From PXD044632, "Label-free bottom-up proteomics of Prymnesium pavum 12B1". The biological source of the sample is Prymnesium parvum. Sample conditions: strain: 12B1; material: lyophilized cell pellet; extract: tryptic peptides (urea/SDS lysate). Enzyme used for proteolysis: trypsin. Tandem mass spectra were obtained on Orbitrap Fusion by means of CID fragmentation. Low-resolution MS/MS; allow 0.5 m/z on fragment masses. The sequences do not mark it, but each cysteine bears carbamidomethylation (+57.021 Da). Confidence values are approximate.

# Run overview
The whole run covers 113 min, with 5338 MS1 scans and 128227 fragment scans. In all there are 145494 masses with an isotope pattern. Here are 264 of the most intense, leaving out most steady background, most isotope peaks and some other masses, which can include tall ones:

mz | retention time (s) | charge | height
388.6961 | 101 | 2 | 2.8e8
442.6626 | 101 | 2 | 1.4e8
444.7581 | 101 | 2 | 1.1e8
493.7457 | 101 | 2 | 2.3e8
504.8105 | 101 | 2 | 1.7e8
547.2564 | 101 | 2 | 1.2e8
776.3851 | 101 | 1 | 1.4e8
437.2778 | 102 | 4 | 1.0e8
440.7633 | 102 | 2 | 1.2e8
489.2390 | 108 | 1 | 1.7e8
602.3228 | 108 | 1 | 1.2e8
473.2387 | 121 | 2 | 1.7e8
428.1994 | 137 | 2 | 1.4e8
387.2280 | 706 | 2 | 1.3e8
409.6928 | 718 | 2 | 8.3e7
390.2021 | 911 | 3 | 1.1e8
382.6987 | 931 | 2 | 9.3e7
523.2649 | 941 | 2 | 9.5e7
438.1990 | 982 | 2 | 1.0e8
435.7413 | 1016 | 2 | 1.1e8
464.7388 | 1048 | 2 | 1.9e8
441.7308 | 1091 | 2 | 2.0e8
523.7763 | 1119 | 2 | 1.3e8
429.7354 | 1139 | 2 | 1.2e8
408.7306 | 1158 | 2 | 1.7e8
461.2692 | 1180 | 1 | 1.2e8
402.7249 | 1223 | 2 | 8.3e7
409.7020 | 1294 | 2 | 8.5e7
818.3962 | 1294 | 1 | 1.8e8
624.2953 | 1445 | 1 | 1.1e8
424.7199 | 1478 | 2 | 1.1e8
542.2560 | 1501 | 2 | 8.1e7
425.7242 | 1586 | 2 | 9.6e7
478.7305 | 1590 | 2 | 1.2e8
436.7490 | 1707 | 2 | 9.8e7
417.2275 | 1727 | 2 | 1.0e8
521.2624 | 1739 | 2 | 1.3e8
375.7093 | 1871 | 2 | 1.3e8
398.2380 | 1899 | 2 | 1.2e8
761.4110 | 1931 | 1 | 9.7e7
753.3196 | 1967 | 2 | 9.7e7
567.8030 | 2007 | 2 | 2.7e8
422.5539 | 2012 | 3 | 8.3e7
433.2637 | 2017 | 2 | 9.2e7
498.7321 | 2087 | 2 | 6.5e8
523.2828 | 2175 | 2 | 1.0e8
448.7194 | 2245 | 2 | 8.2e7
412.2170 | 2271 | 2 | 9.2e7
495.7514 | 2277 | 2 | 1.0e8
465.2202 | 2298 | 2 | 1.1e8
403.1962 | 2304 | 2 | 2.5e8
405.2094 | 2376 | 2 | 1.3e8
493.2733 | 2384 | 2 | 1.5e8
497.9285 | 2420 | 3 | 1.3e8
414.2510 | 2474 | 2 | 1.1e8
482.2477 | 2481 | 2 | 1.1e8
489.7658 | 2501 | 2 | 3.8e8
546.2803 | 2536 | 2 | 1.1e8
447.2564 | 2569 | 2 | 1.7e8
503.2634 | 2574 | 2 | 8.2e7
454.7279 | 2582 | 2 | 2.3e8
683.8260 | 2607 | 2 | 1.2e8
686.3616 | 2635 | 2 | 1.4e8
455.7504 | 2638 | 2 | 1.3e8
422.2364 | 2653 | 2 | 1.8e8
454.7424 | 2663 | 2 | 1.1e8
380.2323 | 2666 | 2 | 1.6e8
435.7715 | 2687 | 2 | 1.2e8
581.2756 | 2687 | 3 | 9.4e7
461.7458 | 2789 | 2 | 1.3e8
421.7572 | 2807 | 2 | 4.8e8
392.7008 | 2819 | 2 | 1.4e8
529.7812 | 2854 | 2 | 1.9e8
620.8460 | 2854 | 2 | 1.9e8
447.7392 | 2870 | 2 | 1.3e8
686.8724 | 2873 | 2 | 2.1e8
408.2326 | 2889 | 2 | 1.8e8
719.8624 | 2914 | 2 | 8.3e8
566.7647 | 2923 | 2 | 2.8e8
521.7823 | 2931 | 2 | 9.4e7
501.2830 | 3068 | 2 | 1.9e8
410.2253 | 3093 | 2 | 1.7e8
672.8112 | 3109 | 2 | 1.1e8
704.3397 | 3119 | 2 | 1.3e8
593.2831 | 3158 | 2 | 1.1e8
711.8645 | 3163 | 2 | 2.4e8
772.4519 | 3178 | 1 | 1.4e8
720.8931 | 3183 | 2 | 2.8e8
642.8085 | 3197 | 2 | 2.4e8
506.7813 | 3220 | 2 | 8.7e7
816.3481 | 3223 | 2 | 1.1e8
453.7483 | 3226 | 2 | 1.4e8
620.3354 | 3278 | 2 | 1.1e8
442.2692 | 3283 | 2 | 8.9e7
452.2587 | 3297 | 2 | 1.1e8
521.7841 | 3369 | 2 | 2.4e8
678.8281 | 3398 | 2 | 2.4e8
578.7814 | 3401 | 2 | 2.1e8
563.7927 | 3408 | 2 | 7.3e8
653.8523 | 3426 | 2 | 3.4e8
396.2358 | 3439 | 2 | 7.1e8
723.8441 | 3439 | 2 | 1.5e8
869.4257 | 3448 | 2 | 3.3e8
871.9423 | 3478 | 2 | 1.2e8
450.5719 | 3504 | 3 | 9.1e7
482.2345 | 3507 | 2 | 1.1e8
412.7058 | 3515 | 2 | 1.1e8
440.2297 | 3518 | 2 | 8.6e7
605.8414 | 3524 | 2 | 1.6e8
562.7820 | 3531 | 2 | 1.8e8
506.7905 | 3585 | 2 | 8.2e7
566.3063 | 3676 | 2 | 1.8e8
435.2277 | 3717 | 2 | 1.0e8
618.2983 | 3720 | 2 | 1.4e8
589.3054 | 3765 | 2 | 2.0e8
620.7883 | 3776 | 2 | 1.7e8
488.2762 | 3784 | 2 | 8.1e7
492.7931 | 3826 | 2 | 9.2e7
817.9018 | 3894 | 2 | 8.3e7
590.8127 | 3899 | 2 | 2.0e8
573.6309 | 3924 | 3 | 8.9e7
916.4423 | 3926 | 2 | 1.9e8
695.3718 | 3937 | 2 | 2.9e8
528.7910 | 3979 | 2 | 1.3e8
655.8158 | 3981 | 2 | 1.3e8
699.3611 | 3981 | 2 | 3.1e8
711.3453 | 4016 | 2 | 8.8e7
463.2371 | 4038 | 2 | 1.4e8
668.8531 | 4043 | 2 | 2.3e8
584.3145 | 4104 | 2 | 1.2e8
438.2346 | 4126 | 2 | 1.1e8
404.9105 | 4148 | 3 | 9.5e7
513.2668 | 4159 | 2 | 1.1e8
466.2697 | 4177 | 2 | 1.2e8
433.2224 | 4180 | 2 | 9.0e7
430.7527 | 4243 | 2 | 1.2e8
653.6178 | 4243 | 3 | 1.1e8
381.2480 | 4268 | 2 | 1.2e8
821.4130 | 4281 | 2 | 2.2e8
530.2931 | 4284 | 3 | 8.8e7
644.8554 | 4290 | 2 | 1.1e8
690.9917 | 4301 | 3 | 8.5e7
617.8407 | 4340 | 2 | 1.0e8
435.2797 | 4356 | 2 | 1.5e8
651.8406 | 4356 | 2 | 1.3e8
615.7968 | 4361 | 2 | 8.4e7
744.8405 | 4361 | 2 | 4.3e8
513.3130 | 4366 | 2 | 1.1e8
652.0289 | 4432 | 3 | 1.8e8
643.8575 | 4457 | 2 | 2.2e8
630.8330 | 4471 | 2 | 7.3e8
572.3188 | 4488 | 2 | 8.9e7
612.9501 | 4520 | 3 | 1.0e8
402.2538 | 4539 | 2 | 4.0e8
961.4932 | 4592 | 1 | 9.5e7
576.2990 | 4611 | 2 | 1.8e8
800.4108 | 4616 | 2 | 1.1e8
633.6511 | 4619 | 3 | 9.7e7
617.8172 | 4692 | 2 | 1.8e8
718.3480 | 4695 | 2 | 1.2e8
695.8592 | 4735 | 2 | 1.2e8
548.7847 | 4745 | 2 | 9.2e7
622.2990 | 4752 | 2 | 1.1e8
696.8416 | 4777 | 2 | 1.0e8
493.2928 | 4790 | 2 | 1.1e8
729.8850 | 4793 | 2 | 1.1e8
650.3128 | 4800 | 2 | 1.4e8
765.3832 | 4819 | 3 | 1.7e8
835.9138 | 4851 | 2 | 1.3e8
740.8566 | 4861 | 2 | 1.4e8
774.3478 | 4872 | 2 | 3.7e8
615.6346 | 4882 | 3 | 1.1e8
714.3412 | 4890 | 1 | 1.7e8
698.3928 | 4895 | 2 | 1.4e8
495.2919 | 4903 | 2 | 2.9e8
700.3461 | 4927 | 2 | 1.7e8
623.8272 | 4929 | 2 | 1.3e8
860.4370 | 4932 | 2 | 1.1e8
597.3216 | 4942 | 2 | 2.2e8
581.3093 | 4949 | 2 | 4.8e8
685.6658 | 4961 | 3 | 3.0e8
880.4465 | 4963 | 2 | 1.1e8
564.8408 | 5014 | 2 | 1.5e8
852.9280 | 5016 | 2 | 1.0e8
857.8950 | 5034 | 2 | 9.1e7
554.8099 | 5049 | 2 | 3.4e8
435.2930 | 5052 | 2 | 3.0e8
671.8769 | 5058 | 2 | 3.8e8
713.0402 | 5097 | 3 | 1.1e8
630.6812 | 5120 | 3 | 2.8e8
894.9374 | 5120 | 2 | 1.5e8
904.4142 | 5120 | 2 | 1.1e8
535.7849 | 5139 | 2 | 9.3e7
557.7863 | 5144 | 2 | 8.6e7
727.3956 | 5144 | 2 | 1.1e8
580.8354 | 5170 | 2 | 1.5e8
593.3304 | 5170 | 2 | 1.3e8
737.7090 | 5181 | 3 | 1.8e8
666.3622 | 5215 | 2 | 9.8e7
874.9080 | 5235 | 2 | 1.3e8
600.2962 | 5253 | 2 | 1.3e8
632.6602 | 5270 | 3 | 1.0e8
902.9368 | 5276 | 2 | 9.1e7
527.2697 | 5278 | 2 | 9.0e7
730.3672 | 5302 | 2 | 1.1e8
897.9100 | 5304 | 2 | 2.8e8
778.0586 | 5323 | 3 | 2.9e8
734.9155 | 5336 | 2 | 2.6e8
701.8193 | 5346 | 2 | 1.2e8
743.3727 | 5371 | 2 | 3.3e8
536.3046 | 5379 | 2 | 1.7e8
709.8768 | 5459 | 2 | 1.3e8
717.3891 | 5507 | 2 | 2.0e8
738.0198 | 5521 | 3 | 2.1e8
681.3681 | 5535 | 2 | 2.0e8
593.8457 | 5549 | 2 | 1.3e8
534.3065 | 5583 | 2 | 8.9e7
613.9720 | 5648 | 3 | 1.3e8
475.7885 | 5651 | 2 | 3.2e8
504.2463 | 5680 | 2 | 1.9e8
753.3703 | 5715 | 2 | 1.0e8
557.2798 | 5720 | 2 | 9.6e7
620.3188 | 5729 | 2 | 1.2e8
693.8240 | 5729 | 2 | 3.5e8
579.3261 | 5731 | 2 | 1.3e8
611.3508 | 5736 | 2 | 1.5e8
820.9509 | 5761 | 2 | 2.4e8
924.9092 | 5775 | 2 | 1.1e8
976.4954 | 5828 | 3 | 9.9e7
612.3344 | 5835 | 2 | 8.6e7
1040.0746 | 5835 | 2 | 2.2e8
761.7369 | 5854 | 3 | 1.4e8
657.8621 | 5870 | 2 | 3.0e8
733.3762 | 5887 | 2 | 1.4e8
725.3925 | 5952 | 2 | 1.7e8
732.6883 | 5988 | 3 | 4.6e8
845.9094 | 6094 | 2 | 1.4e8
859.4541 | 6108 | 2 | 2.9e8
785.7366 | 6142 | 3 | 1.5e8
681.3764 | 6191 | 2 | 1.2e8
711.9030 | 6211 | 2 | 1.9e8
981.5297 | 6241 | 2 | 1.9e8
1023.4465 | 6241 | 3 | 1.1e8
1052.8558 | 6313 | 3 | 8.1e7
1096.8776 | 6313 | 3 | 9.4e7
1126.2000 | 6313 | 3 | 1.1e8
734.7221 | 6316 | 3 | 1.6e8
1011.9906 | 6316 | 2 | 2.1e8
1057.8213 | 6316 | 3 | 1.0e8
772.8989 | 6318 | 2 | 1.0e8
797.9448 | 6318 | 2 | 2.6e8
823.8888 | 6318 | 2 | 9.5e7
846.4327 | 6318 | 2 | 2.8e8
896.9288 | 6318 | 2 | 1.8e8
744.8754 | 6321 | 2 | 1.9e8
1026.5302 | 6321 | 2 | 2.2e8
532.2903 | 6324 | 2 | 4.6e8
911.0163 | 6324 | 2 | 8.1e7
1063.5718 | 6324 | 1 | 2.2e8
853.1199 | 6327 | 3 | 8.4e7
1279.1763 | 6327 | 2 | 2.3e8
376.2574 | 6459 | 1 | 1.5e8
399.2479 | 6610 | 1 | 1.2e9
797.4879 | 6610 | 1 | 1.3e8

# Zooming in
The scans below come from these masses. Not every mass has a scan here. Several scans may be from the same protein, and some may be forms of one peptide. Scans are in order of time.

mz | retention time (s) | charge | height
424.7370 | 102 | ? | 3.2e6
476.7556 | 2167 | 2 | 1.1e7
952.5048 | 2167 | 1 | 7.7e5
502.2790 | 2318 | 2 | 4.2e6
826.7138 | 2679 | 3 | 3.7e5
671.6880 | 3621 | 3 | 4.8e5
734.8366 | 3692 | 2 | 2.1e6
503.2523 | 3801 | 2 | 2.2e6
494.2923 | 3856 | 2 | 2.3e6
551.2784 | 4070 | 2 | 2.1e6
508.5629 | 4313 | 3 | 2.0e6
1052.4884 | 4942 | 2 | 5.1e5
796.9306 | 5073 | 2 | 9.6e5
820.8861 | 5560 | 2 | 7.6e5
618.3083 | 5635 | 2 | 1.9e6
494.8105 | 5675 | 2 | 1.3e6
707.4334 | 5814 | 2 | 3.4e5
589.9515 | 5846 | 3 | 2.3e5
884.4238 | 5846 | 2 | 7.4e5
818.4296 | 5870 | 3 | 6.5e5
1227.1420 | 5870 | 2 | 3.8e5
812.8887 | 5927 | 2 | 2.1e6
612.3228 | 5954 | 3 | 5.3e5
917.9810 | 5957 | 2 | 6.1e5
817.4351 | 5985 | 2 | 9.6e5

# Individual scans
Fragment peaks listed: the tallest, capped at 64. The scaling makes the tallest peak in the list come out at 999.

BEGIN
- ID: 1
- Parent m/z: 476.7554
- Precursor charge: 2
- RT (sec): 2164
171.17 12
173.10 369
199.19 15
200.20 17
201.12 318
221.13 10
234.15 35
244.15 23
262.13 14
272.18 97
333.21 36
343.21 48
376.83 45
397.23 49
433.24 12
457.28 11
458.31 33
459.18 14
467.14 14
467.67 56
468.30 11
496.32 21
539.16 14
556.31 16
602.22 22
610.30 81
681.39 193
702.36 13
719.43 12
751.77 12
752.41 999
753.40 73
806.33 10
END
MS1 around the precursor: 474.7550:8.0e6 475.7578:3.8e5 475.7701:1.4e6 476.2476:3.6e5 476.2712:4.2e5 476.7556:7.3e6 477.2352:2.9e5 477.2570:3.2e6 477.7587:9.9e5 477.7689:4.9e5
Candidates, best first: {"SLAANVYSK": 0.99}
Interpreted peaks:
752.41 → y7
173.10 → a2
201.12 → b2
681.39 → y6
272.18 → b3
610.30 → y5
753.40 → y7+i
467.67 → prec-H2O^2
397.23 → y3
343.21 → b4
376.83 → y7^2
234.15 → y2
244.15 → a3
496.32 → y4
556.31 → b6
719.43 → b7
457.28 → b5

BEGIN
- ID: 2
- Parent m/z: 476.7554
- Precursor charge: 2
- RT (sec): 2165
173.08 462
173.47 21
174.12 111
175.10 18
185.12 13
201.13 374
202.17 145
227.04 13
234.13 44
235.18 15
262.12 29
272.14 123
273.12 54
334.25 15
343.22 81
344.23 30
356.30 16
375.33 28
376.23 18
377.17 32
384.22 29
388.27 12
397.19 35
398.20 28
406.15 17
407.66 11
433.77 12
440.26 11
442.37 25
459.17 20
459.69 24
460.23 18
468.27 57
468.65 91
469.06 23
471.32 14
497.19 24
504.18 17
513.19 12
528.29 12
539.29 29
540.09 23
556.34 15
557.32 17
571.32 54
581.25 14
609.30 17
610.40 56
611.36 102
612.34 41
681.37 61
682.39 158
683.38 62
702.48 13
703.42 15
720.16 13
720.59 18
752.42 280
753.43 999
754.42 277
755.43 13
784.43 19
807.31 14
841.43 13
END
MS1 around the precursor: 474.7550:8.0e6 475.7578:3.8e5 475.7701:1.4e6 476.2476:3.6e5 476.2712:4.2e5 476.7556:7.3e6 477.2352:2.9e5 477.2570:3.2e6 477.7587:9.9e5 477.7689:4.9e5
The same precursor as scan 1 and at about the same time. Shared peaks include that scan's b2, b3, b4, y2, y3, y5, y6 and y7.
Candidates, best first: {"SLAANVYSK": 0.99}
Interpreted peaks:
173.08 → a2
201.13 → b2
752.42 → y7
272.14 → b3
468.65 → prec-NH3^2
343.22 → b4
681.37 → y6
610.40 → y5
234.13 → y2
397.19 → y3
539.29 → b6-NH3

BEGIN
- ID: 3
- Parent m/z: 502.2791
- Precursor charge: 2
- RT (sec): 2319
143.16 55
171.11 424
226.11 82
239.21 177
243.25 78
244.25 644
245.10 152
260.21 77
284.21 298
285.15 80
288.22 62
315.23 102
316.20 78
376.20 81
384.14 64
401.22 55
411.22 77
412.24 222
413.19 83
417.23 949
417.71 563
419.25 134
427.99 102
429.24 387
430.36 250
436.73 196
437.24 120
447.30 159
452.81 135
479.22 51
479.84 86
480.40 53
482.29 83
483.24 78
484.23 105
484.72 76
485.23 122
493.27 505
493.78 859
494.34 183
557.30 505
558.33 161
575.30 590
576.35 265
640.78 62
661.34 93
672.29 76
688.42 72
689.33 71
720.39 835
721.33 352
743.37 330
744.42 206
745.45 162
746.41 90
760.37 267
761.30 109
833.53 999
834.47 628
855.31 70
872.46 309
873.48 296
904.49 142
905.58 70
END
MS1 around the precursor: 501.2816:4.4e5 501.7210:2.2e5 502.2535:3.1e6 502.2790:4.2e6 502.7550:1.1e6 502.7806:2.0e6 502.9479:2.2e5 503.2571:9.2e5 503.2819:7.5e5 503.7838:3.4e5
Candidates, best first: {"VALYQNAPK": 0.99}
Interpreted peaks:
833.53 → y7
417.23 → y7^2
720.39 → y6
244.25 → y2
834.47 → y7+i
575.30 → b5
493.27 → prec-H2O^2
557.30 → y5
171.11 → b2
429.24 → y4
721.33 → y6+i
743.37 → b7-NH3
284.21 → b3
760.37 → b7
576.35 → b5+i
412.24 → y4-NH3
744.42 → b7-NH3+i
447.30 → b4
904.49 → y8
452.81 → y8^2
419.25 → a4
761.30 → b7+i
315.23 → y3
661.34 → a6
413.19 → y4-NH3+i
226.11 → y2-H2O
411.22 → y4-H2O
672.29 → b6-NH3
689.33 → b6
905.58 → y8+i
143.16 → a2

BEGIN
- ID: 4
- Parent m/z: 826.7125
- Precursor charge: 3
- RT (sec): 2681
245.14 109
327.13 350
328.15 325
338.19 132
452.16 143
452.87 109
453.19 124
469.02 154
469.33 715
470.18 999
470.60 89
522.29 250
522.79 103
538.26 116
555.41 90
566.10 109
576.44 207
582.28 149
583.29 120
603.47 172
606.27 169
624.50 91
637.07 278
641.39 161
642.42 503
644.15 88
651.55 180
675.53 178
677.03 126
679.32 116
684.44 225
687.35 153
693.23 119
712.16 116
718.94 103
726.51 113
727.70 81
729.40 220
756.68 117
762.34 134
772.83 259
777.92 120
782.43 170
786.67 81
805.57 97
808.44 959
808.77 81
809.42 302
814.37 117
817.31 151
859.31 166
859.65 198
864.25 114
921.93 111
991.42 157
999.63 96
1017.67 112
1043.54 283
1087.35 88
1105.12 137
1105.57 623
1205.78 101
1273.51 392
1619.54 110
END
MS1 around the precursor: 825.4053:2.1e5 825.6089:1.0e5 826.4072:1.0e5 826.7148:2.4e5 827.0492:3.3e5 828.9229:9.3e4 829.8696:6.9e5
Candidates, best first: none found

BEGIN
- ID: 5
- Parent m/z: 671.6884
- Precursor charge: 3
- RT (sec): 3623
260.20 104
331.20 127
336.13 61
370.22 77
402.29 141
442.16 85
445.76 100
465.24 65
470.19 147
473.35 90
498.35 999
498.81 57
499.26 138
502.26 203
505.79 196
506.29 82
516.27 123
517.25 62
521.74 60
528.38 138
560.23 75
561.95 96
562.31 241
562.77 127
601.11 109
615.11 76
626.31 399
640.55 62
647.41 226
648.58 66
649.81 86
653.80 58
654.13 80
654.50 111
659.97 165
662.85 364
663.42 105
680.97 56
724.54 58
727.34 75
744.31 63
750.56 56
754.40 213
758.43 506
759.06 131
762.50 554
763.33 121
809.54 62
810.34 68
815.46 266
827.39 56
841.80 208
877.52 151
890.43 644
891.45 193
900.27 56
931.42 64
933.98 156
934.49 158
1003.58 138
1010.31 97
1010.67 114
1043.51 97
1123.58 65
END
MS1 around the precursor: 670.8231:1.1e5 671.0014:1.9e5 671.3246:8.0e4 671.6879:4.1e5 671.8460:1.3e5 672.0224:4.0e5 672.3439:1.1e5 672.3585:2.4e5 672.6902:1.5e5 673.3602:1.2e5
Candidates, best first: {"KAGAAVPESQALQDSSAAALK": 0.99}
Interpreted peaks:
498.35 → b6
890.43 → y9
762.50 → y8
758.43 → y15^2
626.31 → b13^2
562.31 → b12^2
647.41 → y7
502.26 → y10^2
505.79 → b11^2
891.45 → y9+i
933.98 → b20^2 or y20-H2O^2
877.52 → b19^2
470.19 → b10^2
402.29 → y4
1003.58 → y10
331.20 → y3
763.33 → y8+i
1010.67 → b11
260.20 → y2
445.76 → y9^2
473.35 → y5
727.34 → b15^2
560.23 → y6
648.58 → y7+i
1123.58 → b12
724.54 → b8

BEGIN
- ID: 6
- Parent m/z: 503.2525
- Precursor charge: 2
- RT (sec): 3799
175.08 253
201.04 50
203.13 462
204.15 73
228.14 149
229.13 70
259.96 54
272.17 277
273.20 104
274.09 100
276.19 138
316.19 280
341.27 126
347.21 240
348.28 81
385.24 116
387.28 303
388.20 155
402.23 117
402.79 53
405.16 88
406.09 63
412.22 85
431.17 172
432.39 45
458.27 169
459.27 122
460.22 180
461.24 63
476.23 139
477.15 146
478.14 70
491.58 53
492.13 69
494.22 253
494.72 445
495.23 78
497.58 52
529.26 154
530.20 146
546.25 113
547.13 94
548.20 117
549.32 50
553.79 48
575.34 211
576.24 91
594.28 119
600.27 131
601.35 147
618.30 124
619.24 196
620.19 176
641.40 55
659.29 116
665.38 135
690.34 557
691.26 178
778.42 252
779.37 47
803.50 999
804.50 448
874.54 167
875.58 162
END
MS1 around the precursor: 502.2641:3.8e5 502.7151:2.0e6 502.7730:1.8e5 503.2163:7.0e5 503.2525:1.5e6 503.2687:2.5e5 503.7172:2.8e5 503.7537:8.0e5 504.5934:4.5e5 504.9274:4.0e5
Candidates, best first: {"MALDDIATR": 0.99}
Interpreted peaks:
803.50 → y7
690.34 → y6
203.13 → b2
804.50 → y7+i
494.72 → prec-H2O^2
316.19 → b3
175.08 → y1 or a2
347.21 → y3
575.34 → y5
460.22 → y4
691.26 → y6+i
431.17 → b4
874.54 → y8
276.19 → y2
402.23 → y7^2
659.29 → b6
546.25 → b5
576.24 → y5+i
461.24 → y4+i
641.40 → b6-H2O

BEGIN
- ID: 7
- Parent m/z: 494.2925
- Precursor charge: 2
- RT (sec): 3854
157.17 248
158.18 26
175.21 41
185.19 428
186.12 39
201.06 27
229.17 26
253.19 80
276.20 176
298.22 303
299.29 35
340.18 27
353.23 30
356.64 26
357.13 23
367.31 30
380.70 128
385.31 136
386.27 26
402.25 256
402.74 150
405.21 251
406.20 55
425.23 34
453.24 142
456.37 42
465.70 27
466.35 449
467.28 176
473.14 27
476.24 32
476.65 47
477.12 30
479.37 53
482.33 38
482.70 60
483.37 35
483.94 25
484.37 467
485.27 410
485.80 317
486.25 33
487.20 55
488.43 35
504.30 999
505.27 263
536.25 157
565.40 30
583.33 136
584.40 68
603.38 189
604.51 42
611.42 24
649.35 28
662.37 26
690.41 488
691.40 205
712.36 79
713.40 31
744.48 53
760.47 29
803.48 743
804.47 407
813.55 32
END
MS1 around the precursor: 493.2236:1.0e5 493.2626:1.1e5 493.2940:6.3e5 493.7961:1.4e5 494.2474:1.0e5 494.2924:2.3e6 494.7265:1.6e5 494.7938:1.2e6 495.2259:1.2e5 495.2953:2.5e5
Candidates, best first: {"AILSVVETR": 0.99}
Interpreted peaks:
504.30 → y4
803.48 → y7
690.41 → y6
484.37 → b5
466.35 → b5-H2O
185.19 → b2
804.47 → y7+i
298.22 → b3
505.27 → y4+i
402.25 → y7^2
405.21 → y3
157.17 → a2 or y1-H2O
691.40 → y6+i
603.38 → y5
276.20 → y2
467.28 → b5-H2O+i
385.31 → b4
583.33 → b6
712.36 → b7
584.40 → b6+i
406.20 → y3+i
456.37 → a5
604.51 → y5+i
175.21 → y1
813.55 → b8
713.40 → b7+i
367.31 → b4-H2O
565.40 → b6-H2O
386.27 → b4+i

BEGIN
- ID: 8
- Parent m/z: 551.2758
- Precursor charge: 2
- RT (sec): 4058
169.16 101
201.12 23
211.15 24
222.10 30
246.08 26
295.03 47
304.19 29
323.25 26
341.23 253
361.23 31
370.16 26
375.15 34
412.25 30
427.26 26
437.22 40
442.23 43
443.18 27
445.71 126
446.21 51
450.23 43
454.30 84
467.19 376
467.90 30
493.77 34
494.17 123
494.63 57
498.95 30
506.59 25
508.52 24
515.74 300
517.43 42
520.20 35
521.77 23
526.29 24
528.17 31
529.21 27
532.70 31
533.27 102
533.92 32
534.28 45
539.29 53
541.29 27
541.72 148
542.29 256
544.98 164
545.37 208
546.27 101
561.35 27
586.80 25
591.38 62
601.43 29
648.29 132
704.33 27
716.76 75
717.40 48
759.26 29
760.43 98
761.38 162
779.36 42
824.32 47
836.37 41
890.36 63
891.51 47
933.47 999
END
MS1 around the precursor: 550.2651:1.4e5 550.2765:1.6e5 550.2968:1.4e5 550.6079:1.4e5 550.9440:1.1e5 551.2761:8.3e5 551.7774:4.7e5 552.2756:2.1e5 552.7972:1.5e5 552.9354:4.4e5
Candidates, best first: {"APPGMSTVWR": 0.99}
Interpreted peaks:
933.47 → y8
467.19 → y8^2
515.74 → y9^2
542.29 → prec-H2O^2
761.38 → y6-H2O
648.29 → y5
169.16 → b2
454.30 → b5
779.36 → y6
836.37 → y7
361.23 → y2
541.29 → b6
561.35 → y4
323.25 → b4

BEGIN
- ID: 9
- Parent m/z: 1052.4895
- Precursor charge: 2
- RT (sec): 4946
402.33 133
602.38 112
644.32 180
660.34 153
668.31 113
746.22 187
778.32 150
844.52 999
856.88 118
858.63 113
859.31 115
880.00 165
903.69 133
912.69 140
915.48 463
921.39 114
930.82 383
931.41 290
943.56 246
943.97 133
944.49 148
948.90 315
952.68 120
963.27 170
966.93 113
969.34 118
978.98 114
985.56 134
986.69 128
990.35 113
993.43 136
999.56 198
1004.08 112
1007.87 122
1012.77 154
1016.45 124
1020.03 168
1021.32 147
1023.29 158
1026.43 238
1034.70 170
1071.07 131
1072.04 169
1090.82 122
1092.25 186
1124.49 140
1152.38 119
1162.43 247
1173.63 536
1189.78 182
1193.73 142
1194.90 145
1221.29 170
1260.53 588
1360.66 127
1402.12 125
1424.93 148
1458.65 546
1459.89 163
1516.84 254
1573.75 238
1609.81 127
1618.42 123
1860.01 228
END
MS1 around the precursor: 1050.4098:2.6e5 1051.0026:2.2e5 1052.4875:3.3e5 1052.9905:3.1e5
Candidates, best first: {"SSQVEGPFVEEAPSELQDR": 0.90}
Interpreted peaks:
844.52 → y7
1260.53 → b12
1173.63 → y10
915.48 → y8
931.41 → b9
1516.84 → y13
1573.75 → y14 or b15
1189.78 → b11
660.34 → y5
402.33 → b4
668.31 → b7-NH3

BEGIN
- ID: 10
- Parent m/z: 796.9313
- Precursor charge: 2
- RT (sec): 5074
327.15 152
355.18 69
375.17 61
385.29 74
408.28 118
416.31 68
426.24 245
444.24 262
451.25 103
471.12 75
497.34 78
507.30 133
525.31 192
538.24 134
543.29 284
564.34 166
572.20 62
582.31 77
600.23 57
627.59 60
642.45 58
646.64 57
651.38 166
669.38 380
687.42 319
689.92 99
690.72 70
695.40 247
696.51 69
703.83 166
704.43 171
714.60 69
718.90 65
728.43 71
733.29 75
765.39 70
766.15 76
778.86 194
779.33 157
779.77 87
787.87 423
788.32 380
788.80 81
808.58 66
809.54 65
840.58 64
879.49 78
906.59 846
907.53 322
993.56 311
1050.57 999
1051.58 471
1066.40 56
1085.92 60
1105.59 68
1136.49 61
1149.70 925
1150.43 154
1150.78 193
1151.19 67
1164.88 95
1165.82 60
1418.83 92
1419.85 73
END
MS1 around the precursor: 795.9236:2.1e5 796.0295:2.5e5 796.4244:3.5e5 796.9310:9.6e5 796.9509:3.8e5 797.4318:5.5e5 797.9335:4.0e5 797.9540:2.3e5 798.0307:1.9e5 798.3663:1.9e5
Candidates, best first: {"GVSTVVGSPGTLSYLR": 0.99}
Interpreted peaks:
1050.57 → y10
1149.70 → y11
906.59 → y8
1051.58 → y10+i
787.87 → prec-H2O^2
669.38 → b8-H2O
907.53 → y8+i
687.42 → b8
993.56 → y9
543.29 → b6
444.24 → b5
426.24 → b5-H2O
525.31 → b6-H2O
651.38 → y5
327.15 → b4-H2O
538.24 → y4
451.25 → y3
1418.83 → b15
497.34 → y9^2
582.31 → b7-H2O
416.31 → a5
718.90 → y14^2
600.23 → b7

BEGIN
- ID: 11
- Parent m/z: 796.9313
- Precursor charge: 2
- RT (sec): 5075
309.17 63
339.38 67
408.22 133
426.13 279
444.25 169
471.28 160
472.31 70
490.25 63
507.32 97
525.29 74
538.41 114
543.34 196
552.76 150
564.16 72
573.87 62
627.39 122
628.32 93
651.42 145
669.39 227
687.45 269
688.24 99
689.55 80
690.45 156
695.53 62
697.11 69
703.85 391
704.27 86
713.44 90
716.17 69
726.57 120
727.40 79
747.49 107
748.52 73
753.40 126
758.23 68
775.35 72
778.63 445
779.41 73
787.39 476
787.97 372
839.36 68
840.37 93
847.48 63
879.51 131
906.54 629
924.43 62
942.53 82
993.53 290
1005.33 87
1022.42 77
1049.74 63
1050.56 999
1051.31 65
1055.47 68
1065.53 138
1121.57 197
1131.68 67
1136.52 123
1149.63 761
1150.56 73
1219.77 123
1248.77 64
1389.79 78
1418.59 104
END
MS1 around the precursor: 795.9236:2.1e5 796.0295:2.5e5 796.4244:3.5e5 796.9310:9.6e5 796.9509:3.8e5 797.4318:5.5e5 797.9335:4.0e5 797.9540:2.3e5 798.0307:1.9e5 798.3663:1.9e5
The same precursor as scan 10 and at about the same time. Recurring here: scan 10's b6, b8, y4, y5, y8, y9, y10 and y11.
Candidates, best first: {"GVSTVVGSPGTLSYLR": 0.99}
Interpreted peaks:
1050.56 → y10
1149.63 → y11
906.54 → y8
787.97 → prec-H2O^2
993.53 → y9
426.13 → b5-H2O
687.45 → b8
669.39 → b8-H2O
543.34 → b6
444.25 → b5
651.42 → y5
538.41 → y4
942.53 → b11
525.29 → b6-H2O
1150.56 → y11+i
1055.47 → b12
1131.68 → y11-H2O
1248.77 → y12
924.43 → b11-H2O

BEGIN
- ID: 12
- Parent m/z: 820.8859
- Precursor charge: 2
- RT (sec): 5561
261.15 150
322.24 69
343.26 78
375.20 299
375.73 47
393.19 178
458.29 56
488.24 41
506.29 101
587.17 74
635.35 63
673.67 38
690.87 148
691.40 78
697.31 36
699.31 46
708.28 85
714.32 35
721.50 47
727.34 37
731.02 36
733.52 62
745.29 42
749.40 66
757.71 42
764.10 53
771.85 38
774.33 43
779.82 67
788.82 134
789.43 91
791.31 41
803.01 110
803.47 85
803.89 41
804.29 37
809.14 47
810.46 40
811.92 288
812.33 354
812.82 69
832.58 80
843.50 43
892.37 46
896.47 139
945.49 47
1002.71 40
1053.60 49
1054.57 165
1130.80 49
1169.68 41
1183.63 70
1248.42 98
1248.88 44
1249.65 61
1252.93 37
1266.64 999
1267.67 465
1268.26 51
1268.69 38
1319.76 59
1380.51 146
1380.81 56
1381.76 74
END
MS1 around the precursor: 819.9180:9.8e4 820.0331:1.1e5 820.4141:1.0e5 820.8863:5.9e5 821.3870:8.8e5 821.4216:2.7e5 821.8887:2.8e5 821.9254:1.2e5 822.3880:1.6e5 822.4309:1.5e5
Candidates, best first: {"M(+15.99)INPDGTFNELAFR": 0.99}
Interpreted peaks:
1266.64 → y11
1267.67 → y11+i
812.33 → prec-H2O^2
375.20 → b3
393.19 → y3
1054.57 → y9
261.15 → b2
690.87 → y12^2
1380.51 → y12
896.47 → y7
506.29 → y4
1248.42 → b11
587.17 → b5
322.24 → y2
749.40 → y6
635.35 → y5
892.37 → b8
745.29 → b7
488.24 → y4-H2O
1169.68 → y10
727.34 → b7-H2O

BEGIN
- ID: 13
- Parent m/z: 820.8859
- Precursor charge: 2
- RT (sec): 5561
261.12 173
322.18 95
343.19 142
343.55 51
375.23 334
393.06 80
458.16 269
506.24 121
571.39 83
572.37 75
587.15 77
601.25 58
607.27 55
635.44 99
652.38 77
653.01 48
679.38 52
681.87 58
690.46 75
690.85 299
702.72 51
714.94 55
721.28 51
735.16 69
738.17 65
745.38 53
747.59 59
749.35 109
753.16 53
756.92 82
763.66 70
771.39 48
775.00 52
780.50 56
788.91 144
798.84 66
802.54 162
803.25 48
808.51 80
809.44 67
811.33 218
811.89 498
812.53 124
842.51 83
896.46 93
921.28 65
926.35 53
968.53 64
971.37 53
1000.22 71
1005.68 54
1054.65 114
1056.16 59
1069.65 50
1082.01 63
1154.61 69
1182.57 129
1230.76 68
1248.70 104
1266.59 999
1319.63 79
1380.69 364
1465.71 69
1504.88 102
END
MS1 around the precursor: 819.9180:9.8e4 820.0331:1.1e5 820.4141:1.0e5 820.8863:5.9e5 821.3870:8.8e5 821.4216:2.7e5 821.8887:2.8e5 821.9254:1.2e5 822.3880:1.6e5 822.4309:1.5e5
Same precursor as scan 12 and at about the same time. The peaks in common include that scan's y4, y5, y6, y7, y9, y11, y12 and y12^2.
Candidates, best first: {"M(+15.99)INPDGTFNELAFR": 0.99}
Interpreted peaks:
1266.59 → y11
811.89 → prec-H2O^2
1380.69 → y12
375.23 → b3 or y3-H2O
690.85 → y12^2
261.12 → b2
506.24 → y4
1054.65 → y9
749.35 → y6
1248.70 → b11
635.44 → y5
322.18 → y2
896.46 → y7
393.06 → y3
1319.63 → b12
587.15 → b5
747.59 → y13^2
681.87 → y12-H2O^2
745.38 → b7

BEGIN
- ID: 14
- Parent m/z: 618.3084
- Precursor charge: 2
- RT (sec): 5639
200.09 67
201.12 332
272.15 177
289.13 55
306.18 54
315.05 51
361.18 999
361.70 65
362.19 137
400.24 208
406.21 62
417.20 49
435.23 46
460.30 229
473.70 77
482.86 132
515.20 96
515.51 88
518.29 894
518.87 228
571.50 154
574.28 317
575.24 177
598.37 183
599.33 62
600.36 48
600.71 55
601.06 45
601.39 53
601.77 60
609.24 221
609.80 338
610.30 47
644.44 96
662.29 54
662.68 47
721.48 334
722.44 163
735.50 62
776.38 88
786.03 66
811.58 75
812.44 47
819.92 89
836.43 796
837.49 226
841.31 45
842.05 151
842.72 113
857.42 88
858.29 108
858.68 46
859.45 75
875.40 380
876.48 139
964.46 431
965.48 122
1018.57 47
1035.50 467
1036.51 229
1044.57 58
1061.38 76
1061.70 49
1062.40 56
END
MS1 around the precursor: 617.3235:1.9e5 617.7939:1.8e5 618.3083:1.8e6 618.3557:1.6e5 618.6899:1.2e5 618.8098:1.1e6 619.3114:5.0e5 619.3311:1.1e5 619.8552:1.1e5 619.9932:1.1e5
Candidates, best first: {"SLAQDFNVWR": 0.99}
Interpreted peaks:
361.18 → y2
518.29 → y8^2
836.43 → y6
1035.50 → y8
964.46 → y7
875.40 → b8
721.48 → y5
201.12 → b2
574.28 → y4
460.30 → y3
1036.51 → y8+i
837.49 → y6+i
609.24 → prec-H2O^2
400.24 → b4
272.15 → b3
722.44 → y5+i
876.48 → b8+i
482.86 → y7^2
965.48 → y7+i
515.20 → b5
776.38 → b7
857.42 → b8-H2O
1061.38 → b9
1044.57 → b9-NH3
662.29 → b6

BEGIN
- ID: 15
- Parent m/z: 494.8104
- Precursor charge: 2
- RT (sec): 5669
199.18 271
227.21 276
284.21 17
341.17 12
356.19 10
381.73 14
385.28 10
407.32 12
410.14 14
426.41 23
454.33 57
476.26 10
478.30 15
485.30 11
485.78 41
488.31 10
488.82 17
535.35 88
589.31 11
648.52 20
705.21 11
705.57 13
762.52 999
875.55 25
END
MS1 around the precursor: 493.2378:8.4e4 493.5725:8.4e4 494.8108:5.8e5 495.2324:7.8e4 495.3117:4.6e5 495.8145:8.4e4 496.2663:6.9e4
Candidates, best first: {"IIGGIGAFLK": 0.99}
Interpreted peaks:
762.52 → y8
227.21 → b2
199.18 → a2
535.35 → y5
454.33 → b5
485.78 → prec-H2O^2
875.55 → y9
426.41 → a5
648.52 → y6
478.30 → y4
407.32 → y3

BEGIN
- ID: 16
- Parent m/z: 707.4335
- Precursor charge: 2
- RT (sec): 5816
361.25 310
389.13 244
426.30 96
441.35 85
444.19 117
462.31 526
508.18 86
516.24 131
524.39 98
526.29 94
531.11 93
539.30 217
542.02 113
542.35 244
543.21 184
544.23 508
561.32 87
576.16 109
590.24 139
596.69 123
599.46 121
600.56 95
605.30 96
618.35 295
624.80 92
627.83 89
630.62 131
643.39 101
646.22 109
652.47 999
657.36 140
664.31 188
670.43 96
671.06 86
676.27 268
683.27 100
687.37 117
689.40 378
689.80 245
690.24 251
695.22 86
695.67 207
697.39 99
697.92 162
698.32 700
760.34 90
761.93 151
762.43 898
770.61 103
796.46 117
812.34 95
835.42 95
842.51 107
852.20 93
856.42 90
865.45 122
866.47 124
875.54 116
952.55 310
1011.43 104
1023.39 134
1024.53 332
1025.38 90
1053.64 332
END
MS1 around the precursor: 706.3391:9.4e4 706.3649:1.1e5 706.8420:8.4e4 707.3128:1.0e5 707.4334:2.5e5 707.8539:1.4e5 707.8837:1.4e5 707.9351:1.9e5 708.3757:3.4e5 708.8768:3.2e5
Candidates, best first: {"AIVLAALGSGVTTLK": 0.90}
Interpreted peaks:
652.47 → b7
762.43 → y8
698.32 → prec-H2O^2
462.31 → y4
1053.64 → b12
952.55 → b11
361.25 → y3
618.35 → y6
539.30 → b6
687.37 → y7-H2O
796.46 → b9
875.54 → y9
561.32 → y5

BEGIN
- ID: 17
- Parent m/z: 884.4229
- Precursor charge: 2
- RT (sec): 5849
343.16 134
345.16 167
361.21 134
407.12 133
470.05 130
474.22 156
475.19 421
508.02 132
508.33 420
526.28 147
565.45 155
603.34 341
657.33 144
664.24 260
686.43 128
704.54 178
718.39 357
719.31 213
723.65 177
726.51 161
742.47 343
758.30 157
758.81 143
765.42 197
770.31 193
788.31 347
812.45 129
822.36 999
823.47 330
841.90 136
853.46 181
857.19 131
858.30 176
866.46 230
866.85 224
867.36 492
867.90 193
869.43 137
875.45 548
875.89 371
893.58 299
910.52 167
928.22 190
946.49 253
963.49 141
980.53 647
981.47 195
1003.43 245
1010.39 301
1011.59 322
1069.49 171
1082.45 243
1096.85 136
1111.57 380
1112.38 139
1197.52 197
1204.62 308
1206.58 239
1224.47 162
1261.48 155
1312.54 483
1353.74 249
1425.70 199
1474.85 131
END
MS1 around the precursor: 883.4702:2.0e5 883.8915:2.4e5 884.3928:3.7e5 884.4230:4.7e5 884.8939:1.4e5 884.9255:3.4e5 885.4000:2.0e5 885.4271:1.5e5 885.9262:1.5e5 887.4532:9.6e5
Candidates, best first: {"ETALELMSAGTGVTMEK": 0.99}
Interpreted peaks:
822.36 → y8
980.53 → y10
508.33 → y4
1111.57 → y11
875.89 → prec-H2O^2
788.31 → b7
823.47 → y8+i
893.58 → y9
664.24 → y6
946.49 → b9
1353.74 → y13
1003.43 → b10
1206.58 → y12-H2O
765.42 → y7
981.47 → y10+i
770.31 → b7-H2O
1224.47 → y12
526.28 → b5-H2O
657.33 → b6
963.49 → y10-NH3
1112.38 → y11+i
407.12 → y3
1474.85 → b15-H2O

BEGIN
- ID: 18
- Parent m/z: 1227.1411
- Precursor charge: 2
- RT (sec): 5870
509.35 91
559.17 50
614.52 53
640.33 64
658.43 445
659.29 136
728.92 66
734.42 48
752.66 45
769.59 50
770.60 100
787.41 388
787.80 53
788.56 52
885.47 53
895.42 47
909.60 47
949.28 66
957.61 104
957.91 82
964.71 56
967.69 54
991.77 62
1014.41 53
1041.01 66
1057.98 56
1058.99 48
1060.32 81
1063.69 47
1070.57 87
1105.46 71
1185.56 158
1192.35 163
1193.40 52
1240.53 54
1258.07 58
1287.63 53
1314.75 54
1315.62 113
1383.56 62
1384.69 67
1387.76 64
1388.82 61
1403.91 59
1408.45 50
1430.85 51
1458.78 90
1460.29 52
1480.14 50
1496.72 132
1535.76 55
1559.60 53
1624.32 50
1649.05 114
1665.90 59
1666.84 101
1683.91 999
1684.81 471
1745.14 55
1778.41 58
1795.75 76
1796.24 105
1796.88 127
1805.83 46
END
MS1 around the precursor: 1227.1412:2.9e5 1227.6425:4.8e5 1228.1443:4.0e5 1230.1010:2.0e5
Candidates, best first: {"LLISSGAQPQATTDLGLEPSDLAR": 0.90}
Interpreted peaks:
1683.91 → y16
1684.81 → y16+i
658.43 → y6
787.41 → y7
1185.56 → y11
659.29 → y6+i
1496.72 → b15
1649.05 → b17-H2O
1796.24 → b18
957.61 → y9
1666.84 → b17
770.60 → b8
1458.78 → y14
1070.57 → y10
1384.69 → b14+i
1387.76 → y13
640.33 → y6-H2O
1383.56 → b14
1388.82 → y13+i
1665.90 → y16-H2O
1535.76 → b16-H2O
967.69 → a10
614.52 → a7
752.66 → b8-H2O

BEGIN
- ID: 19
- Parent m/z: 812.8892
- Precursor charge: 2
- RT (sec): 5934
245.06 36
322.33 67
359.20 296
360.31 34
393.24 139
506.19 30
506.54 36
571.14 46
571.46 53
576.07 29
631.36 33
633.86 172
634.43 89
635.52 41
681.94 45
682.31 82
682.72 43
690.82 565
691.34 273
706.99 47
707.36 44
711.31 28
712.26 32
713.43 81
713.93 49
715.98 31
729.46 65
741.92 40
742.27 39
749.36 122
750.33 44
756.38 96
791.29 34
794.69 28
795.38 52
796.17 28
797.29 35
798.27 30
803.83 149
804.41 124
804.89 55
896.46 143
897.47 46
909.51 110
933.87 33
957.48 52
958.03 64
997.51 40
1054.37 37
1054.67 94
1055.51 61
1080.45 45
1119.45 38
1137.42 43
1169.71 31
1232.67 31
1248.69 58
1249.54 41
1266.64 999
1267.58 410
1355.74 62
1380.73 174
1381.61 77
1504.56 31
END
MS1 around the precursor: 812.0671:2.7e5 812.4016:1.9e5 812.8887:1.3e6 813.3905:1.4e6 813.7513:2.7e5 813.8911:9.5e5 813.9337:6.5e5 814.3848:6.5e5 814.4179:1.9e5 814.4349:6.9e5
Relative to scan 12, this peptide measures about 15.99 Da lighter. The peaks in common include that scan's y4, y6, y7, y9, y10, y11, y12 and y12^2. Shifted by that mass: scan 12's b2 to 245.06, b3 to 359.20, b5 to 571.46, b7 to 729.46, b11 to 1232.67.
Candidates, best first: {"MINPDGTFNELAFR": 0.99}
Interpreted peaks:
1266.64 → y11
690.82 → y12^2
1267.58 → y11+i
359.20 → b3
1380.73 → y12
633.86 → y11^2
803.83 → prec-H2O^2
896.46 → y7
393.24 → y3
749.36 → y6
1054.67 → y9
682.31 → y12-H2O^2 or y12-NH3^2
1381.61 → y12+i
322.33 → y2
729.46 → b7
1055.51 → y9+i
1248.69 → y11-H2O
571.46 → b5
897.47 → y7+i
750.33 → y6+i
997.51 → y8
1119.45 → b10
245.06 → b2
360.31 → b3+i
712.26 → b7-NH3
1232.67 → b11
1169.71 → y10
506.19 → y4
711.31 → b7-H2O

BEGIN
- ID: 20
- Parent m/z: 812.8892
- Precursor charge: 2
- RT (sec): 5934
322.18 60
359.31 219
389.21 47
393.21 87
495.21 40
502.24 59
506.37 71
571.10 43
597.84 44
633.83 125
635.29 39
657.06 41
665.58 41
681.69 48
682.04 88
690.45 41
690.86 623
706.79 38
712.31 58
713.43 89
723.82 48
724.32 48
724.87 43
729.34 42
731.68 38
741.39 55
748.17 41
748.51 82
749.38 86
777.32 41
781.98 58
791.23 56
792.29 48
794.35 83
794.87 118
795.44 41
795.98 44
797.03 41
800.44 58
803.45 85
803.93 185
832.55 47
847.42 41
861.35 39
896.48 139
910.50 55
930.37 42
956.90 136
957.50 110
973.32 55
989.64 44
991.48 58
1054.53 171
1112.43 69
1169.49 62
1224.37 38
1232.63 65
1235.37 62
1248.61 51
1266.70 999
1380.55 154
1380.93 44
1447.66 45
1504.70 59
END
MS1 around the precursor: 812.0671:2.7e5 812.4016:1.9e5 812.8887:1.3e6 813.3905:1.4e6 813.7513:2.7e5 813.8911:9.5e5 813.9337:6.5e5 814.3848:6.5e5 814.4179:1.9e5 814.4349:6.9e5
Same precursor as scan 19 and at about the same time. Shared peaks include that scan's y6, y7, y9, y10, y11, y11^2, y12 and y12^2.
Candidates, best first: {"MINPDGTFNELAFR": 0.99}
Interpreted peaks:
1266.70 → y11
690.86 → y12^2
359.31 → b3
803.93 → prec-H2O^2
1054.53 → y9
1380.55 → y12
896.48 → y7
633.83 → y11^2
682.04 → y12-H2O^2
393.21 → y3
749.38 → y6
506.37 → y4
1232.63 → b11
1169.49 → y10
322.18 → y2
712.31 → b7-NH3
973.32 → b9-NH3
1248.61 → y11-H2O
571.10 → b5
729.34 → b7
635.29 → y5

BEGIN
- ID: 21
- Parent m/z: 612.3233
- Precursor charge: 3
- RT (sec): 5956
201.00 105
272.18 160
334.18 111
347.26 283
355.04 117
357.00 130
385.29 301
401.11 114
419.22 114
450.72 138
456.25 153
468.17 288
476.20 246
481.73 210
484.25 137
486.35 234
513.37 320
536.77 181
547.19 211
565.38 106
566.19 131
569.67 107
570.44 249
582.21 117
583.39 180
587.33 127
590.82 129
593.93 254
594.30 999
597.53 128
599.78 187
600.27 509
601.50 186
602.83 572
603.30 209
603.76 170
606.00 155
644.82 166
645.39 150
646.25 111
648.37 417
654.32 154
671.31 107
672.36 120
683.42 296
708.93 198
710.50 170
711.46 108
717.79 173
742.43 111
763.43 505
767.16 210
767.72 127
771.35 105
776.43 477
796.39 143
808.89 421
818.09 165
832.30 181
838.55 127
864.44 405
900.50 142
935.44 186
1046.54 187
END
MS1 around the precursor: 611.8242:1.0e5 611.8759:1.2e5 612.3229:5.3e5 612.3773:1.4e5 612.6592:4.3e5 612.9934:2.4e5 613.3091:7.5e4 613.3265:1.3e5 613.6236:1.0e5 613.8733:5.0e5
Candidates, best first: {"VTTVSIAVEATDTAESLK": 0.99}
Interpreted peaks:
594.30 → b12^2
763.43 → y7
808.89 → y16-H2O^2
648.37 → y6
864.44 → y8
468.17 → y9^2
347.26 → y3
476.20 → y4
486.35 → b10^2
547.19 → y5
935.44 → y9
536.77 → b11^2
583.39 → b6-H2O
717.79 → y14^2
644.82 → b13^2
818.09 → y16^2
900.50 → b9
450.72 → b9^2
767.72 → y15^2
672.36 → b7
582.21 → y11^2

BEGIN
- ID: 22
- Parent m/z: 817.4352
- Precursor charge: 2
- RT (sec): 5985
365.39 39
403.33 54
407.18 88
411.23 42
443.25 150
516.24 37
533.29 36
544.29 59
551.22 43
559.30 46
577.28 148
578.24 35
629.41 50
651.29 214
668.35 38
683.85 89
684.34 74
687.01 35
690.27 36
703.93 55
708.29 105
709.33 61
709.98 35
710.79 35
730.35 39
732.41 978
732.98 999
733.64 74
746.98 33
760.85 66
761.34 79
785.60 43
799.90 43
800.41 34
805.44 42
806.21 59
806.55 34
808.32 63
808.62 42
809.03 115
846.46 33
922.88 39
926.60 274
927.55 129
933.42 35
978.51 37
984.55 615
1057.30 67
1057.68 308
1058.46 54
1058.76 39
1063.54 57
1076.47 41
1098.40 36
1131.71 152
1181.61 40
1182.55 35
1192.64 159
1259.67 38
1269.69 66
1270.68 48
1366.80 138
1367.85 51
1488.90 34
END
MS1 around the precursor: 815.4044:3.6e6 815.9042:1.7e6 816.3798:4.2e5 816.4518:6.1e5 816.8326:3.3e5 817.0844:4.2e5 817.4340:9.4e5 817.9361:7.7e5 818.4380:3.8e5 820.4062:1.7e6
Candidates, best first: {"LGPPPDMPSLLLNNR": 0.99}
Interpreted peaks:
732.41 → y13^2
1057.68 → y9
926.60 → y8
577.28 → b6
1366.80 → y12
927.55 → y8+i
708.29 → b7
683.85 → y12^2
1269.69 → y11
709.33 → b7+i
403.33 → y3
1367.85 → y12+i
629.41 → y5
1270.68 → y11+i
559.30 → b6-H2O
808.62 → prec-H2O^2
805.44 → b8
365.39 → b4
516.24 → y4
690.27 → b7-H2O
578.24 → b6+i

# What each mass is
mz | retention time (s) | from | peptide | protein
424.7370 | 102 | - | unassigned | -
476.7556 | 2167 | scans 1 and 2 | SLAANVYSK | Ubiquitin-like domain-containing protein (A0AB34JAN2)
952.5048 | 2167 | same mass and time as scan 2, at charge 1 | SLAANVYSK | Ubiquitin-like domain-containing protein (A0AB34JAN2)
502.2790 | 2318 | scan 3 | VALYQNAPK | PSI-F (A0AB34K2W1)
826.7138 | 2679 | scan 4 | unassigned | -
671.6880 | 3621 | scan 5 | KAGAAVPESQALQDSSAAALK | Uncharacterized protein (A0AB34J4Z0)
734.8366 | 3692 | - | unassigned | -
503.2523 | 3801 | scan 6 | MALDDIATR | V-type proton ATPase subunit a (A0AB34IBM3)
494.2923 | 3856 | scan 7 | AILSVVETR | V-type proton ATPase subunit a (A0AB34IBM3)
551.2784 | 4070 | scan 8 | APPGMSTVWR | PSI-F (A0AB34K2W1)
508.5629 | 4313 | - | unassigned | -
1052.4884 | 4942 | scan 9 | SSQVEGPFVEEAPSELQDR | AP complex subunit beta (A0AB34JNJ4)
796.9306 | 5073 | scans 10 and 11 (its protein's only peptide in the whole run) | GVSTVVGSPGTLSYLR | Uncharacterized protein (A0AB34IWB6) (rests on one peptide)
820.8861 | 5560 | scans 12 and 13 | M(+15.99)INPDGTFNELAFR | PSI-F (A0AB34K2W1)
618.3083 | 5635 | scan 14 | SLAQDFNVWR | V-type proton ATPase subunit a (A0AB34IBM3)
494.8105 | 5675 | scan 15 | IIGGIGAFLK | AP complex subunit beta (A0AB34JNJ4)
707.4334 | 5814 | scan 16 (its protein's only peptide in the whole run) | AIVLAALGSGVTTLK | 3-phosphoshikimate 1-carboxyvinyltransferase (A0AB34IFH5) (rests on one peptide)
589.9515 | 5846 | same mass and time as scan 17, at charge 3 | ETALELMSAGTGVTMEK | ATP-dependent Clp protease proteolytic subunit (A0AB34JR81)
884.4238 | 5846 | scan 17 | ETALELMSAGTGVTMEK | ATP-dependent Clp protease proteolytic subunit (A0AB34JR81)
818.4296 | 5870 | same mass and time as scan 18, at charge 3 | LLISSGAQPQATTDLGLEPSDLAR | Uncharacterized protein (A0AB34J4Z0)
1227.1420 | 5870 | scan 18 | LLISSGAQPQATTDLGLEPSDLAR | Uncharacterized protein (A0AB34J4Z0)
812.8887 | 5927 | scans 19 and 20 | MINPDGTFNELAFR | PSI-F (A0AB34K2W1)
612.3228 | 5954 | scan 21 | VTTVSIAVEATDTAESLK | Ubiquitin-like domain-containing protein (A0AB34JAN2)
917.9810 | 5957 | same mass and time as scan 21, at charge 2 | VTTVSIAVEATDTAESLK | Ubiquitin-like domain-containing protein (A0AB34JAN2)
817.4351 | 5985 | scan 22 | LGPPPDMPSLLLNNR | ATP-dependent Clp protease proteolytic subunit (A0AB34JR81)

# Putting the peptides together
- Scans 1, 2 and 21: 2 peptides of Ubiquitin-like domain-containing protein (AB1Y20_002441, A0AB34JAN2). These scans cover residues 88-105 and 140-148 of its 149 residues.
- Scans 3, 8, 12, 13, 19 and 20: 3 peptides of PSI-F (AB1Y20_009703, A0AB34K2W1). These scans cover residues 82-91, 157-165 and 221-234 of its 289 residues.
- Scans 5 and 18: 2 peptides of Uncharacterized protein (AB1Y20_005003, A0AB34J4Z0). These scans cover residues 333-356 and 380-400 of its 931 residues.
- Scans 6, 7 and 14: 3 peptides of V-type proton ATPase subunit a (AB1Y20_016542, A0AB34IBM3). These scans cover residues 286-295, 336-344 and 351-359 of its 812 residues.
- Scans 9 and 15: 2 peptides of AP complex subunit beta (AB1Y20_021849, A0AB34JNJ4). These scans cover residues 455-464 and 572-590 of its 804 residues.
- Scans 17 and 22: 2 peptides of ATP-dependent Clp protease proteolytic subunit (AB1Y20_018959, A0AB34JR81). These scans cover residues 56-70 and 200-216 of its 266 residues.